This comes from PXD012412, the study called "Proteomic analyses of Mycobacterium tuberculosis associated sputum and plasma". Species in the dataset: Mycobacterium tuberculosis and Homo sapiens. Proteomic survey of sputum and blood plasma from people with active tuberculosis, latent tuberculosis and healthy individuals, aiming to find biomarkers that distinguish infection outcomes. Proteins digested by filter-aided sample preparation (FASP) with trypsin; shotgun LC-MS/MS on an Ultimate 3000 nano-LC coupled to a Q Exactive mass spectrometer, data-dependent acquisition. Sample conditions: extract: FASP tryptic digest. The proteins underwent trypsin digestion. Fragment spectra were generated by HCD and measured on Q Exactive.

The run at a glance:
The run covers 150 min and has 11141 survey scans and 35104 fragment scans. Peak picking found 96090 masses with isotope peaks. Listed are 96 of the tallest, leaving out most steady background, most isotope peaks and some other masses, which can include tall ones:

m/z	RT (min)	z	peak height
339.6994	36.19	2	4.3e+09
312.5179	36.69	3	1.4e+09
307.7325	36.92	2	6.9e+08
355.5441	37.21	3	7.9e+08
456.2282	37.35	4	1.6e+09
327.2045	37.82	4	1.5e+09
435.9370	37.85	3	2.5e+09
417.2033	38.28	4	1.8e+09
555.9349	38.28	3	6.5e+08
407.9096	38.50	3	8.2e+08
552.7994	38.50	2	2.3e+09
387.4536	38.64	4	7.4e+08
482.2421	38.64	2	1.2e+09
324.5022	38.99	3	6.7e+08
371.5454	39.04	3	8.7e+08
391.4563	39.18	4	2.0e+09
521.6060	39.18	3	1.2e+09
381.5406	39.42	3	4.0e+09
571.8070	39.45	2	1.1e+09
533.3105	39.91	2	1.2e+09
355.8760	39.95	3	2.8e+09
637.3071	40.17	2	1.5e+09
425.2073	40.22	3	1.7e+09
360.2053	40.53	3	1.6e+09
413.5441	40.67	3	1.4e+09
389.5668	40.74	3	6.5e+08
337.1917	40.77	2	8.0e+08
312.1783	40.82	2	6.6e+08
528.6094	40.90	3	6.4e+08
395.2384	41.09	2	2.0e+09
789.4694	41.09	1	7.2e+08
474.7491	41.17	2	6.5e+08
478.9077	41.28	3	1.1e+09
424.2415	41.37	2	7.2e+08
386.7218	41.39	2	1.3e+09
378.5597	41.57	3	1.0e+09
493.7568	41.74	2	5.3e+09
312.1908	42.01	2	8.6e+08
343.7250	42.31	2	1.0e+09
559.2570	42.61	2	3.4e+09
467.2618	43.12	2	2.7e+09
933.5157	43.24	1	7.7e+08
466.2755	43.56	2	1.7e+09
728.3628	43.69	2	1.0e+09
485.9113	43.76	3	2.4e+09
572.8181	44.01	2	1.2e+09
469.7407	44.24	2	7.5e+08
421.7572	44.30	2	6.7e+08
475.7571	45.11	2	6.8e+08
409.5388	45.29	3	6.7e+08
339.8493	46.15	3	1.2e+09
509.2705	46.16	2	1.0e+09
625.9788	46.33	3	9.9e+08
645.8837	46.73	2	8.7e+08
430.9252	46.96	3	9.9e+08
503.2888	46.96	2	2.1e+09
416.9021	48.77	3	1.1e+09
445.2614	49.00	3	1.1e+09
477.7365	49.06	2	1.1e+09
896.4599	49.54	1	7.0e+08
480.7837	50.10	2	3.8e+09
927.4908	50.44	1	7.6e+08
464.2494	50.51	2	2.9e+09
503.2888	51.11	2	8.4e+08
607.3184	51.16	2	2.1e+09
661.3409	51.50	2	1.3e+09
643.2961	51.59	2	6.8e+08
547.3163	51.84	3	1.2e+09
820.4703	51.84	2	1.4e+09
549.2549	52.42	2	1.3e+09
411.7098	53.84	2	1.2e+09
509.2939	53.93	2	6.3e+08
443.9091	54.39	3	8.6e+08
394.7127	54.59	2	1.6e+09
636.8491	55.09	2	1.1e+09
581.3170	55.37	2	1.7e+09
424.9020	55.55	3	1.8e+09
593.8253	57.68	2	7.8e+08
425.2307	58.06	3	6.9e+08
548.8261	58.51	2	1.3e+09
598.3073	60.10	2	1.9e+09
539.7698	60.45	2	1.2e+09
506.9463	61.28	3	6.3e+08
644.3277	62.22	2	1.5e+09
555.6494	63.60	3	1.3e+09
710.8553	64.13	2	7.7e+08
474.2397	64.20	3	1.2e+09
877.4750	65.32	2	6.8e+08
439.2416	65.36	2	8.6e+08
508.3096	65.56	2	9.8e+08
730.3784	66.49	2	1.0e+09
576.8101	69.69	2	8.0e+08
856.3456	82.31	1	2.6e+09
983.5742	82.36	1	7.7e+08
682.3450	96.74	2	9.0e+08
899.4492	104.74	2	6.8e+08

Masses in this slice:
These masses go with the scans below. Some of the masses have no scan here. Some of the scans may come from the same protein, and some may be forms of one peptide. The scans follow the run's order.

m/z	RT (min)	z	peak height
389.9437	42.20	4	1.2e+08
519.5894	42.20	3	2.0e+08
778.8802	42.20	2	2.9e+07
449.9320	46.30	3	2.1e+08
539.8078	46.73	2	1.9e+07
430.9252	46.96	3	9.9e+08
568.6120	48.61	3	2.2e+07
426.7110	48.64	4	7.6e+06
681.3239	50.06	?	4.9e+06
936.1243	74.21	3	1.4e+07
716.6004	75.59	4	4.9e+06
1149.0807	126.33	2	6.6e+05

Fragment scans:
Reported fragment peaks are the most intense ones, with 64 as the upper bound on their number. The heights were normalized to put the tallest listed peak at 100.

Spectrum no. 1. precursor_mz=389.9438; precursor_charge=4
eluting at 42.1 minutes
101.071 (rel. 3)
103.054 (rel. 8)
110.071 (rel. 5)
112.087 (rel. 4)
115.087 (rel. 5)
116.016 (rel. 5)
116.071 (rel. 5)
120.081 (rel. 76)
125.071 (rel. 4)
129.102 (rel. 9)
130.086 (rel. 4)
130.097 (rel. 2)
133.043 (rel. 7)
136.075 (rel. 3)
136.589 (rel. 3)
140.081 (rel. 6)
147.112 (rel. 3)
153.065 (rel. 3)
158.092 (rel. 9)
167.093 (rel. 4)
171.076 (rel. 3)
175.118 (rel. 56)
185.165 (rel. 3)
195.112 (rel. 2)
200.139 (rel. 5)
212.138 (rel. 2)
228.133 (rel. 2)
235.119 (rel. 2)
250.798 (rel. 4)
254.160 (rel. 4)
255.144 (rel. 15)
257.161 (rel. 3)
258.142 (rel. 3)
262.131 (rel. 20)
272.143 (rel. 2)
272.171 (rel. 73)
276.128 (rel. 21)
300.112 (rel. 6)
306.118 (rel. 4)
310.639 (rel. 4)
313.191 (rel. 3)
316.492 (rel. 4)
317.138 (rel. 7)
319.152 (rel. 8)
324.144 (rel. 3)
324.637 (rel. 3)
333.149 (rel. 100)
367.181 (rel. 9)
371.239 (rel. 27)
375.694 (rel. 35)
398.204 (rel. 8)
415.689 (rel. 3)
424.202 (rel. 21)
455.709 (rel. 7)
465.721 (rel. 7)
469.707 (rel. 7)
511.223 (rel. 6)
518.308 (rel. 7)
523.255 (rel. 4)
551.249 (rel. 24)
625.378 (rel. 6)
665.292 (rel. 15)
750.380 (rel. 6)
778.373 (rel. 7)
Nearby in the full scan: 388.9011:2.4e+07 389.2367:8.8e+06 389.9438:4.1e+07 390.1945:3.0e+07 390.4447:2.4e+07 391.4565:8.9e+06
What it could be: {"C(+57.02)RPHNIC(+57.02)TFVPR": "very high"}
Peak identities: imm(H) at 110.07, imm(R-NH3) at 112.09, imm(F) at 120.08, a1 at 133.04, y2(2+) at 136.59, y1-NH3 at 158.09, y1 at 175.12, int NI-CO at 200.14, int NI at 228.13, int PH at 235.12, y2-H2O at 254.16, y2-NH3 at 255.14, y2 at 272.17, b4(2+) at 276.13, b2-NH3 at 300.11, b2 at 317.14, b5-H2O(2+) at 324.14, b5-NH3(2+) at 324.64, b5(2+) at 333.15, y3 at 371.24, b7(2+) at 469.71, b8-H2O(2+) at 511.22, y4 at 518.31, a4 at 523.26, b4 at 551.25, b5 at 665.29, a6 at 750.38, b6 at 778.37

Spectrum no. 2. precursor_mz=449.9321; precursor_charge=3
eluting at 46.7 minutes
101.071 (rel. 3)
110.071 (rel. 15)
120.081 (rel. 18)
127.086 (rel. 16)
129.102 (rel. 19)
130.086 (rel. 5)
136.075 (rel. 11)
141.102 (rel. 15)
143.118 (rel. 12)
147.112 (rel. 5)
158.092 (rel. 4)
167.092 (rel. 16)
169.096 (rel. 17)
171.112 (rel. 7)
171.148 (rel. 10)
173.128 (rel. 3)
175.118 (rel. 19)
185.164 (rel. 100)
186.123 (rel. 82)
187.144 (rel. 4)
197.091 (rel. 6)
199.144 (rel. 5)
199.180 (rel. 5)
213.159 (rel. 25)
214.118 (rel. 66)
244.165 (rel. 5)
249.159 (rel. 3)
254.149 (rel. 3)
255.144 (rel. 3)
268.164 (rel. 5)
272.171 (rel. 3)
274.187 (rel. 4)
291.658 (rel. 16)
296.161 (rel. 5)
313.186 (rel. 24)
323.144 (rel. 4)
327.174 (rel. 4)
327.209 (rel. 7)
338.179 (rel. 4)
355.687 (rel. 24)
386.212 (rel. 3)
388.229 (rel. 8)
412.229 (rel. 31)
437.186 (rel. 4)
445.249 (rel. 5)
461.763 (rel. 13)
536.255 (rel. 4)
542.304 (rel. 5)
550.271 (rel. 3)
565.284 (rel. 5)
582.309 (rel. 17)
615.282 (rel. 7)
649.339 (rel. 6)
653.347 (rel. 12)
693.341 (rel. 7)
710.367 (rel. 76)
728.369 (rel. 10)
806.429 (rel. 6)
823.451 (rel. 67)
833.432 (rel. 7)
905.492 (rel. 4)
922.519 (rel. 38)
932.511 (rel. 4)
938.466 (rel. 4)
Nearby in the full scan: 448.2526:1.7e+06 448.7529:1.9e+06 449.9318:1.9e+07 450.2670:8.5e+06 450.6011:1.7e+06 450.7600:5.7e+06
What it could be: {"LVNVVLGAH(+57.02)NVR": "moderate"}
Peak identities: imm(H) at 110.07, int LG-CO at 143.12, y1-NH3 at 158.09, int LG at 171.11, int VV-CO at 171.15, y1 at 175.12, a2 at 185.16, int VN-CO at 186.12, int VV at 199.14, b2 at 213.16, int VN at 214.12, y2 at 274.19, y4(2+) at 291.66, int VNV at 313.19, int GAH(+57.02) at 323.14, y5(2+) at 327.17, y6(2+) at 355.69, y3 at 388.23, y7(2+) at 412.23, int GAH(+57.02)N at 437.19, y8(2+) at 461.76, y4-NH3 at 565.28, y4 at 582.31, y5 at 653.35, y6-NH3 at 693.34, y6 at 710.37, y7-NH3 at 806.43, y7 at 823.45, y8-NH3 at 905.49, y8 at 922.52

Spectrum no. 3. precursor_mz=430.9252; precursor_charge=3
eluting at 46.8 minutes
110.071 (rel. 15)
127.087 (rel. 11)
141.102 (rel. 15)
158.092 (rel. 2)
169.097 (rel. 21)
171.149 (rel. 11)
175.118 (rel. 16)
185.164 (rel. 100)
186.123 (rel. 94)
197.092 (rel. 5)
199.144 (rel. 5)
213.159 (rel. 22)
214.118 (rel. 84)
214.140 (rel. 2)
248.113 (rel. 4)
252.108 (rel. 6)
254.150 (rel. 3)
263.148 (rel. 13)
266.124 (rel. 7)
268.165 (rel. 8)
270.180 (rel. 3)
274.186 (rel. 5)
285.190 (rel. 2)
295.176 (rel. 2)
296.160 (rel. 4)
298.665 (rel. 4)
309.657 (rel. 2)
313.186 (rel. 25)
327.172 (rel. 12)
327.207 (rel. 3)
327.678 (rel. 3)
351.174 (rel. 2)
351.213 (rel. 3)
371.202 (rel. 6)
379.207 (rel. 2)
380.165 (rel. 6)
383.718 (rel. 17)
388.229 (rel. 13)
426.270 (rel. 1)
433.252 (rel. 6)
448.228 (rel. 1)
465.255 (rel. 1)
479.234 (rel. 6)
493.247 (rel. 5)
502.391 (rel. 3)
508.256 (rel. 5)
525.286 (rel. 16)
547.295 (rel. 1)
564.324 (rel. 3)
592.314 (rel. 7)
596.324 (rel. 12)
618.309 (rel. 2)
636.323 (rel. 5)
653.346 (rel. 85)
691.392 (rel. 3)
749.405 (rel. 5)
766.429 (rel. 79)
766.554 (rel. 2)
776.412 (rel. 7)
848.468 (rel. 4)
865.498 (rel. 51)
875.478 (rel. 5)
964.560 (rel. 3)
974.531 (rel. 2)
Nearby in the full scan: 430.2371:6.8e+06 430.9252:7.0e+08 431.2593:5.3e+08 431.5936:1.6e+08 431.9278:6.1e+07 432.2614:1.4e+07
What it could be: {"LVNVVLGAHNVR": "very high"}
Peak identities: imm(H) at 110.07, y1-NH3 at 158.09, int VV-CO at 171.15, y1 at 175.12, a2 at 185.16, int VN-CO at 186.12, int VV at 199.14, b2 at 213.16, int VN at 214.12, int HN at 252.11, y4(2+) at 263.15, int GAH at 266.12, int VLG at 270.18, y2 at 274.19, y5(2+) at 298.67, int VNV at 313.19, int HNV at 351.17, y3-NH3 at 371.20, int LGAH at 379.21, int GAHN at 380.17, y7(2+) at 383.72, y3 at 388.23, b4 at 426.27, y8(2+) at 433.25, y4-NH3 at 508.26, y4 at 525.29, y5 at 596.32, y6-NH3 at 636.32, y6 at 653.35, y7-NH3 at 749.41, y7 at 766.43, y8-NH3 at 848.47, y8 at 865.50, y9 at 964.56

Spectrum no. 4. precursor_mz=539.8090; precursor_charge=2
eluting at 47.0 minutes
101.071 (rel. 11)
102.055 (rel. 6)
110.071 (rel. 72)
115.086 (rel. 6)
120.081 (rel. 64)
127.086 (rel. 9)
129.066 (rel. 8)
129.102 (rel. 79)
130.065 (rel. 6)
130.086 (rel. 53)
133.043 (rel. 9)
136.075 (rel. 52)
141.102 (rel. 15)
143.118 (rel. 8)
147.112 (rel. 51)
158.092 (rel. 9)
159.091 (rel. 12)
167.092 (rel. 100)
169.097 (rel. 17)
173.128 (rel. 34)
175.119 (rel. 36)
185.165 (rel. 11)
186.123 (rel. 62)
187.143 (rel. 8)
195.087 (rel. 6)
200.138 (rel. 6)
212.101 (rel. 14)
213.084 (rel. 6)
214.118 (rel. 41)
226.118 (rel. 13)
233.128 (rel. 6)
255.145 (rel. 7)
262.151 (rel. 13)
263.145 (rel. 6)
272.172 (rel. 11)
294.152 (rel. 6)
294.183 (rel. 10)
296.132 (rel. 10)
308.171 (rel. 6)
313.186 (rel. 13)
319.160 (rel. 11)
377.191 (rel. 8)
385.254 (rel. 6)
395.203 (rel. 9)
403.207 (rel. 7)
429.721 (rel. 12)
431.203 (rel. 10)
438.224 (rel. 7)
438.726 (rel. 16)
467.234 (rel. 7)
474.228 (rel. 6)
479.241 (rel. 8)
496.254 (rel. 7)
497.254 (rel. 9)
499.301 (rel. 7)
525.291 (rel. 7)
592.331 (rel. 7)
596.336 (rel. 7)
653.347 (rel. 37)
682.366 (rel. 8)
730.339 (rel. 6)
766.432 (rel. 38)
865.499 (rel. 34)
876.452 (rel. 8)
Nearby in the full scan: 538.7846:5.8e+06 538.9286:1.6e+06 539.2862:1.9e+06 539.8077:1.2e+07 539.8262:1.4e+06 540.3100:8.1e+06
Compared with scan 3, the neutral mass is about 212.15 Da lighter. Recurring here: scan 3's y1, y4, y6, y7 and y8. Moved by the same mass: that scan's b4 to 214.12 (b2 here).
What it could be: {"NVVLGAHNVR": "very high"}
Peak identities: imm(H) at 110.07, y1-NH3 at 158.09, y1 at 175.12, a2 at 186.12, b2 at 214.12, b3 at 313.19, y4 at 525.29, y6 at 653.35, y7 at 766.43, y8 at 865.50

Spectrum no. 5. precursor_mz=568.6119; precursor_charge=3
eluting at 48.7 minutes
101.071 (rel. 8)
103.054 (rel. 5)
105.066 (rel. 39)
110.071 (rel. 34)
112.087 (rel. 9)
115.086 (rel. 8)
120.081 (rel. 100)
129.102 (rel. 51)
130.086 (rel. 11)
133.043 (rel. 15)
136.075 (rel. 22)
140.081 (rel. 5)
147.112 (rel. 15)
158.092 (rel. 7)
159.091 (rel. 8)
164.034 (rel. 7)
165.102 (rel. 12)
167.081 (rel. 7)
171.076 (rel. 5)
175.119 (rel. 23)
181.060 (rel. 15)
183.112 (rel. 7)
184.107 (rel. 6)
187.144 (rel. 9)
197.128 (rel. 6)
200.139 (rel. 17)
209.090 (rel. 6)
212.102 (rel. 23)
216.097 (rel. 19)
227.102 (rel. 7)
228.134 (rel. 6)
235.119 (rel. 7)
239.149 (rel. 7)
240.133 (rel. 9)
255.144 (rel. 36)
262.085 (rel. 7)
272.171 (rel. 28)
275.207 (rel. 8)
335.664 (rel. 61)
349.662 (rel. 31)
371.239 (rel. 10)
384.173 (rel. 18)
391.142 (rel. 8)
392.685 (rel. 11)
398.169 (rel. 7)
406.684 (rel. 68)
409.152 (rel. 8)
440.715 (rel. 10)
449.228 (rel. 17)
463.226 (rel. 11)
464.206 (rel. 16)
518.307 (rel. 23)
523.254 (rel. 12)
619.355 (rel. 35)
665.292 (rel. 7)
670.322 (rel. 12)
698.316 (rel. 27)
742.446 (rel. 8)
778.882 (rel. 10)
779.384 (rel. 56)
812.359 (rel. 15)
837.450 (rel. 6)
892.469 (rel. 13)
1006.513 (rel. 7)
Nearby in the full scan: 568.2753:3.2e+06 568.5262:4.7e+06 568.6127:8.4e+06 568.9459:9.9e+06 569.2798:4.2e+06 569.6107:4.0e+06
Compared with scan 1, the neutral mass is about 147.07 Da heavier. The peaks in common include that scan's y1, y2, y3 and y4. Shifted by that mass, divided by the ion's charge: scan 1's b2 to 464.21 (b3 here), b4 to 698.32 (b5 here), b4(2+) to 349.66 (b5(2+) here), b5 to 812.36 (b6 here), b5(2+) to 406.68 (b6(2+) here).
What it could be: {"FC(+57.02)RPHNIC(+57.02)TFVPR": "very high"}
Peak identities: imm(H) at 110.07, imm(R-NH3) at 112.09, imm(F) at 120.08, imm(C(cam)) at 133.04, y1-NH3 at 158.09, y1 at 175.12, int VP at 197.13, int NI-CO at 200.14, int NI at 228.13, int PH at 235.12, y2-NH3 at 255.14, int C(+57.02)T at 262.09, y2 at 272.17, b5(2+) at 349.66, y3 at 371.24, int C(+57.02)TF-H2O at 391.14, b6-NH3(2+) at 398.17, b6(2+) at 406.68, int C(+57.02)TF at 409.15, b7(2+) at 463.23, b3 at 464.21, y4 at 518.31, y5 at 619.36, a5 at 670.32, b5 at 698.32, y12(2+) at 778.88, y6 at 779.38, b6 at 812.36, y7 at 892.47, y8 at 1006.51

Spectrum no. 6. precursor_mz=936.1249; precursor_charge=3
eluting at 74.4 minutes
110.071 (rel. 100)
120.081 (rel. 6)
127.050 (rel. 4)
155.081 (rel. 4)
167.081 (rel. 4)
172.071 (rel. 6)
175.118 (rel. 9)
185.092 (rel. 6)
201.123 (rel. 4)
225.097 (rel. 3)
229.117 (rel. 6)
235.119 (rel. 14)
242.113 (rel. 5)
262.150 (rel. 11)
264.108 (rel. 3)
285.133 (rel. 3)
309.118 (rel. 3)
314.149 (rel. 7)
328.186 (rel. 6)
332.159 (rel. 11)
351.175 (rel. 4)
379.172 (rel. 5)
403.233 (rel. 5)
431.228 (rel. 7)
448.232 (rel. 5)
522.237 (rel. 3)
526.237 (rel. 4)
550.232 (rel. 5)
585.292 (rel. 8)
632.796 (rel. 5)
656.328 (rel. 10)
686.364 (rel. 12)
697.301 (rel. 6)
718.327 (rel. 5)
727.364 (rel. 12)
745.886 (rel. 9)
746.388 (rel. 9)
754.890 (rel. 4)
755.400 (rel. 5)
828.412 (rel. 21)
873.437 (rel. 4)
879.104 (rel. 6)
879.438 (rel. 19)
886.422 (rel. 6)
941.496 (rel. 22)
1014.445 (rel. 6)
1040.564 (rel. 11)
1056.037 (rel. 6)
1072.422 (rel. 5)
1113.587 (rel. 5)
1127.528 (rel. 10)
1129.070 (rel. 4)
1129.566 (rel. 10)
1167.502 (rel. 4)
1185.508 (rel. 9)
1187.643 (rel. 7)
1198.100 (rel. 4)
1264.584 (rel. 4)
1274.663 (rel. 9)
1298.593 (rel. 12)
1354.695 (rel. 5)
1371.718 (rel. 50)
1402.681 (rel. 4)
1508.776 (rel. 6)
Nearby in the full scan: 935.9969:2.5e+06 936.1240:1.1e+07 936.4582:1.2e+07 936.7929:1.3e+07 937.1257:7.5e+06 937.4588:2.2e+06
What it could be: {"GNPGSHFC(+57.02)GGTLIHPSFVLTAAHC(+57.02)LR": "very high"}
Peak identities: imm(H) at 110.07, imm(F) at 120.08, int PG at 155.08, int PS-H2O at 167.08, b2 at 172.07, y1 at 175.12, int PS at 185.09, int SH at 225.10, int HP at 235.12, int PGS at 242.11, int HF at 285.13, b4-NH3 at 309.12, int PSF-H2O at 314.15, int PSF at 332.16, int PGSH at 379.17, int PSFV at 431.23, y3 at 448.23, a6 at 522.24, int PGSHF at 526.24, b6 at 550.23, y4 at 585.29, y5 at 656.33, y12(2+) at 686.36, b7 at 697.30, b14(2+) at 718.33, y6 at 727.36, y13-H2O(2+) at 745.89, y13-H2O(2+) 13C at 746.39, y13(2+) at 754.89, y7 at 828.41, y24(3+) at 879.10, y8 at 941.50, y9 at 1040.56, b11 at 1072.42, y20(2+) at 1129.07, y20(2+) 13C at 1129.57, b12-H2O at 1167.50, b12 at 1185.51, y10 at 1187.64, y11 at 1274.66, b13 at 1298.59, y12-NH3 at 1354.70, y12 at 1371.72, y13 at 1508.78

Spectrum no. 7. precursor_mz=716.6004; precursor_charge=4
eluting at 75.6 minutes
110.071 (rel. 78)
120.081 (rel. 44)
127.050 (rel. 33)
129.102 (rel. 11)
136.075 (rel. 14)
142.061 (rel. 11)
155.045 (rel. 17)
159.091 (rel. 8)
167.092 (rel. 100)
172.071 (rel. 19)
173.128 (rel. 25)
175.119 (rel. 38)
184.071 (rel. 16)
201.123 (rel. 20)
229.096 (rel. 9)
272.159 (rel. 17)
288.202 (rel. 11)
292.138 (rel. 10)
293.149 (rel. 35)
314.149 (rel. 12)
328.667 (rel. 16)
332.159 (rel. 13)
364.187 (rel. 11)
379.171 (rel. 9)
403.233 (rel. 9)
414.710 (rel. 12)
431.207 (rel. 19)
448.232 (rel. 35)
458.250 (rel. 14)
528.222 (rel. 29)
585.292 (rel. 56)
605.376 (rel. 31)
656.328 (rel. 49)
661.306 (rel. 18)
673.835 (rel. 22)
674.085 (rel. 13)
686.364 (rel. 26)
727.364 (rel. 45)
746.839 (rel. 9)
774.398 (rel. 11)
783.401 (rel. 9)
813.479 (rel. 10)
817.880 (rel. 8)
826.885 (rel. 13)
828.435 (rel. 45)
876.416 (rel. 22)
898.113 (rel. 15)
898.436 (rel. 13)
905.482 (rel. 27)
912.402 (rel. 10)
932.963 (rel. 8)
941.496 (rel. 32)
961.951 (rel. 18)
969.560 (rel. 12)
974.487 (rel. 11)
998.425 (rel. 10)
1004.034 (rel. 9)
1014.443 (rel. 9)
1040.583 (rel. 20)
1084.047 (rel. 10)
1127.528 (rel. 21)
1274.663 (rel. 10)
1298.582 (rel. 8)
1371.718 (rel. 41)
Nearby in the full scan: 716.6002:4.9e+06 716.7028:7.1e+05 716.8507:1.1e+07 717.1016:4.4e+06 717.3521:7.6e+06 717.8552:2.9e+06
Against scan 6, the neutral mass is about 57.02 Da heavier. Recurring here: scan 6's y3, y4, y5, y6, y8, y11, y12 and y12(2+). Moved by the same mass, divided by the ion's charge: that scan's b14(2+) to 746.84, y13(2+) to 783.40, y24(3+) to 898.11.
What it could be: {"GNPGSHFC(+57.02)GGTLIH(+57.02)PSFVLTAAHC(+57.02)LR": "high"}
Peak identities: imm(H) at 110.07, imm(F) at 120.08, b2-NH3 at 155.05, b2 at 172.07, y1 at 175.12, int GTL at 272.16, y2 at 288.20, int H(+57.02)P at 292.14, y4(2+) at 293.15, int PSF-H2O at 314.15, y5(2+) at 328.67, int PSF at 332.16, y6(2+) at 364.19, int H(+57.02)PS at 379.17, y7(2+) at 414.71, y3-NH3 at 431.21, y3 at 448.23, y4 at 585.29, y5 at 656.33, y24(4+) at 673.84, y24(4+) 13C at 674.09, y12(2+) at 686.36, y6 at 727.36, b14(2+) at 746.84, y13-H2O(2+) at 774.40, y13(2+) at 783.40, y24(3+) at 898.11, y8 at 941.50, b18(2+) at 961.95, y18(2+) at 1004.03, y19(2+) at 1084.05, y11 at 1274.66, b13 at 1298.58, y12 at 1371.72

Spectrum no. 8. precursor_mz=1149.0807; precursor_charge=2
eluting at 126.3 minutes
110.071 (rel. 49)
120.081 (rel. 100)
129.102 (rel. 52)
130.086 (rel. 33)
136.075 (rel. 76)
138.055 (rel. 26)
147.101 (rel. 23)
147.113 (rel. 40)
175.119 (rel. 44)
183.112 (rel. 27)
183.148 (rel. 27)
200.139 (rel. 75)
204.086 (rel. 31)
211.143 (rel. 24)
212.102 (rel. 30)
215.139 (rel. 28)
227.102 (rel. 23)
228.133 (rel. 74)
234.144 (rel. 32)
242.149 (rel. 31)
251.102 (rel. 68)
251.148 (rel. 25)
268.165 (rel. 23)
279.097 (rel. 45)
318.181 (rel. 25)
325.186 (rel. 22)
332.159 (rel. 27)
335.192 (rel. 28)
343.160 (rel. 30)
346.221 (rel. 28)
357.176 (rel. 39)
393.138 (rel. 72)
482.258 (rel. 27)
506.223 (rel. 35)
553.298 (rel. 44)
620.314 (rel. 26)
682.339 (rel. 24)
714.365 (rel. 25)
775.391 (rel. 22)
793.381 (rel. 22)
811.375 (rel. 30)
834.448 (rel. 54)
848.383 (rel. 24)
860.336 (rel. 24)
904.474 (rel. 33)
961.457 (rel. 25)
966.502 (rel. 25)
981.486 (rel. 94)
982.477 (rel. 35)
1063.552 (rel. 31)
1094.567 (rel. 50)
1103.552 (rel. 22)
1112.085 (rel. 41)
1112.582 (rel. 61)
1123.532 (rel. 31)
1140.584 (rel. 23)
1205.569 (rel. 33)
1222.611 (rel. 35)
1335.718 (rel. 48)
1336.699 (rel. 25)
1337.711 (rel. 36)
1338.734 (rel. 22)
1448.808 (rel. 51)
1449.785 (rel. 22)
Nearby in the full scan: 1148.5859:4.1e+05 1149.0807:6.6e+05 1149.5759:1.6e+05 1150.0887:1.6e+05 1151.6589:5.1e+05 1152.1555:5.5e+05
What it could be: {"DYNLNDILLQLGIEEAFTSK isolated at M+1": "high"}
Peak identities: imm(F) at 120.08, y1-H2O at 129.10, y1-NH3 at 130.09, imm(Y) at 136.08, y1 at 147.11, int NL-CO at 200.14, int NL at 228.13, y2 at 234.14, int LQ at 242.15, a2 at 251.10, b2 at 279.10, y3 at 335.19, int LND at 343.16, b3 at 393.14, y4 at 482.26, b4 at 506.22, y5 at 553.30, y6 at 682.34, y7-H2O at 793.38, y7 at 811.38, b7 at 848.38, b8 at 961.46, y9 at 981.49, y10 at 1094.57, y11 at 1222.61, y12 at 1335.72, y13 at 1448.81

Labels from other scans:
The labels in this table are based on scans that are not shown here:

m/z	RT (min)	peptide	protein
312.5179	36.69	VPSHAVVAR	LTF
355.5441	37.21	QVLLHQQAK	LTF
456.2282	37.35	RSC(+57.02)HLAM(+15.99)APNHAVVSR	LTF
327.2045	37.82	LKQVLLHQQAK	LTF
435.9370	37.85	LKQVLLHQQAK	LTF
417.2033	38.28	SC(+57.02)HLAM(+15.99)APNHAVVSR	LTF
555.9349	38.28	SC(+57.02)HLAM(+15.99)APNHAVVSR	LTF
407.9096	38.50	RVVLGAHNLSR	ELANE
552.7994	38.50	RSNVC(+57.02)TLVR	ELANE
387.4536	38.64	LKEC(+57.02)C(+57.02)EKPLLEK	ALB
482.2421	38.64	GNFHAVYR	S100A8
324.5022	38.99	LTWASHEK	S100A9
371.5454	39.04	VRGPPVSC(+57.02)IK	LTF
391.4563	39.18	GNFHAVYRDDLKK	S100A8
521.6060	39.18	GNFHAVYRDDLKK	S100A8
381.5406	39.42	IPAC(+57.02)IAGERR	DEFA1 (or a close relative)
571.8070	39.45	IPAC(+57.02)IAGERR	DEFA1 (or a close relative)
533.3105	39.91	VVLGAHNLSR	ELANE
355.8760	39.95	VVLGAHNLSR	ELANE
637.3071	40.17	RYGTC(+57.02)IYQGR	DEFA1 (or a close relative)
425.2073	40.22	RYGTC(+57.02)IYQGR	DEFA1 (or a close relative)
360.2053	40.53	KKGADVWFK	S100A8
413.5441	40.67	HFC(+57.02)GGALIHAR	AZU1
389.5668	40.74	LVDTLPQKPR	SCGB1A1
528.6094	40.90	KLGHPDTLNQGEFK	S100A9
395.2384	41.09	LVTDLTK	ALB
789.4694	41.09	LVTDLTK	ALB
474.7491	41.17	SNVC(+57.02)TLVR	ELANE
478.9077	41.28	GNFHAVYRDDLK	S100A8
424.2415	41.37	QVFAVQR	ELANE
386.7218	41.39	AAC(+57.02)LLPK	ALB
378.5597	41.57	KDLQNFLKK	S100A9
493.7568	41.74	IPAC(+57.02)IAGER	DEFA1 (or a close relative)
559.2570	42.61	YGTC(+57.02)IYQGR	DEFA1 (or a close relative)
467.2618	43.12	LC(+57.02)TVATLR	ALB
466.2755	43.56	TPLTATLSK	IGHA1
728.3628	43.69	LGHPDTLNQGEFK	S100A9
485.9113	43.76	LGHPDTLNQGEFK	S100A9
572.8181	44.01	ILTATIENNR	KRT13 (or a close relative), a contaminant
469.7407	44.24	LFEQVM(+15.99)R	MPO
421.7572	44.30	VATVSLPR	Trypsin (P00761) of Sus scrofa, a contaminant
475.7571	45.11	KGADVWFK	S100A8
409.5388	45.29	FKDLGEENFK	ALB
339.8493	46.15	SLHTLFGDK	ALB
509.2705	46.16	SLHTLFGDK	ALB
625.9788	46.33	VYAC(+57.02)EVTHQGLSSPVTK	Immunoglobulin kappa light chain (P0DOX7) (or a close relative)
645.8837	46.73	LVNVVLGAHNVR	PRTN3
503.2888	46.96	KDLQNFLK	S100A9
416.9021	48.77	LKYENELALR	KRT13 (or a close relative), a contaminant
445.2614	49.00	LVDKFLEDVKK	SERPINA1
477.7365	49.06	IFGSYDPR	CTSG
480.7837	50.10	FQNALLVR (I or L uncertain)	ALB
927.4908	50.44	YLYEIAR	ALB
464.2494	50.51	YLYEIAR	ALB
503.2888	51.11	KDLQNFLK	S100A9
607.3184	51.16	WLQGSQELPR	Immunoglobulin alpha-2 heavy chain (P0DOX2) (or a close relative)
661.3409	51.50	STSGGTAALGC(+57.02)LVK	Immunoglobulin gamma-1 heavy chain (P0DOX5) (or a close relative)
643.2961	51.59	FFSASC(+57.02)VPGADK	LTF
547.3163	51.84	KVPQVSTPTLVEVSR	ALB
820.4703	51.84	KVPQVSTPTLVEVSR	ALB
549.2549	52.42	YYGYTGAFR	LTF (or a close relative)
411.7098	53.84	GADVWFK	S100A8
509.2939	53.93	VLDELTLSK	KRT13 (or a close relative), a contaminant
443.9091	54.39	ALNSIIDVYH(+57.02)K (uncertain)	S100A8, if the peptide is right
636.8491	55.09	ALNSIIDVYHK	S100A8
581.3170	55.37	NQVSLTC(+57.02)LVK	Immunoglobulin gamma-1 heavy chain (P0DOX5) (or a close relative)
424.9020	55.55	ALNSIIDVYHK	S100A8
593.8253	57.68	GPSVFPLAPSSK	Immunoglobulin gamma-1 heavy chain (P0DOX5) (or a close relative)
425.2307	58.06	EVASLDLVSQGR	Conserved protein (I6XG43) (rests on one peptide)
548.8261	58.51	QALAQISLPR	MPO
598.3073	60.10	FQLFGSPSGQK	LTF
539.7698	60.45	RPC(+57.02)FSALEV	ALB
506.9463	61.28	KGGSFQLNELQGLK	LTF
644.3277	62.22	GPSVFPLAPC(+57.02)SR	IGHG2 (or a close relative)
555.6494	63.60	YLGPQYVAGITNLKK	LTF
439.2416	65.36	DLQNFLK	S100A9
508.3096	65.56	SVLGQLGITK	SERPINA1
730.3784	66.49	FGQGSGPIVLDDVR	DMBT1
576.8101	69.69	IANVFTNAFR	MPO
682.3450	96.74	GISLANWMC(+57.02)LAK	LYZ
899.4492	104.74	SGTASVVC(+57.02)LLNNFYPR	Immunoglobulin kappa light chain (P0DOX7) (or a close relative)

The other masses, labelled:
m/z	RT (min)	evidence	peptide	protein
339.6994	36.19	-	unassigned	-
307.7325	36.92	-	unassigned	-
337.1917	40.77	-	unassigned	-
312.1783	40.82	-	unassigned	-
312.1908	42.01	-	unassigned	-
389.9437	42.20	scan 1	C(+57.02)RPHNIC(+57.02)TFVPR	PRTN3
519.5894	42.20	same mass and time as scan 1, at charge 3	C(+57.02)RPHNIC(+57.02)TFVPR	PRTN3
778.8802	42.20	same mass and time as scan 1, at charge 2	C(+57.02)RPHNIC(+57.02)TFVPR	PRTN3
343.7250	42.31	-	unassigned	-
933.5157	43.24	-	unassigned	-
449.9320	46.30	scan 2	LVNVVLGAH(+57.02)NVR (uncertain)	PRTN3, if the peptide is right
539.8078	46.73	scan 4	NVVLGAHNVR	PRTN3
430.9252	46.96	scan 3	LVNVVLGAHNVR	PRTN3
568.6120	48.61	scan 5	FC(+57.02)RPHNIC(+57.02)TFVPR	PRTN3
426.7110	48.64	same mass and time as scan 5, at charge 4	FC(+57.02)RPHNIC(+57.02)TFVPR	PRTN3
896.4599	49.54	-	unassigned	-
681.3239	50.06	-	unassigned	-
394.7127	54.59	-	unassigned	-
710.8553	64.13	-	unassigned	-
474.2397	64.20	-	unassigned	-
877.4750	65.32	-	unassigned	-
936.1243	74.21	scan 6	GNPGSHFC(+57.02)GGTLIHPSFVLTAAHC(+57.02)LR	PRTN3
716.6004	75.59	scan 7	GNPGSHFC(+57.02)GGTLIH(+57.02)PSFVLTAAHC(+57.02)LR	PRTN3
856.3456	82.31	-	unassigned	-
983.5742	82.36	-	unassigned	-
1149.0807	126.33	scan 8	DYNLNDILLQLGIEEAFTSK isolated at M+1	SERPINA3

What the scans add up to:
- Scans 1, 3, 4, 5, 6 and 7: 5 peptides of Myeloblastin (PRTN3, P24158). These scans cover residues 49-74, 80-91 and 181-193 of its 256 residues. Scan 2 may belong here too.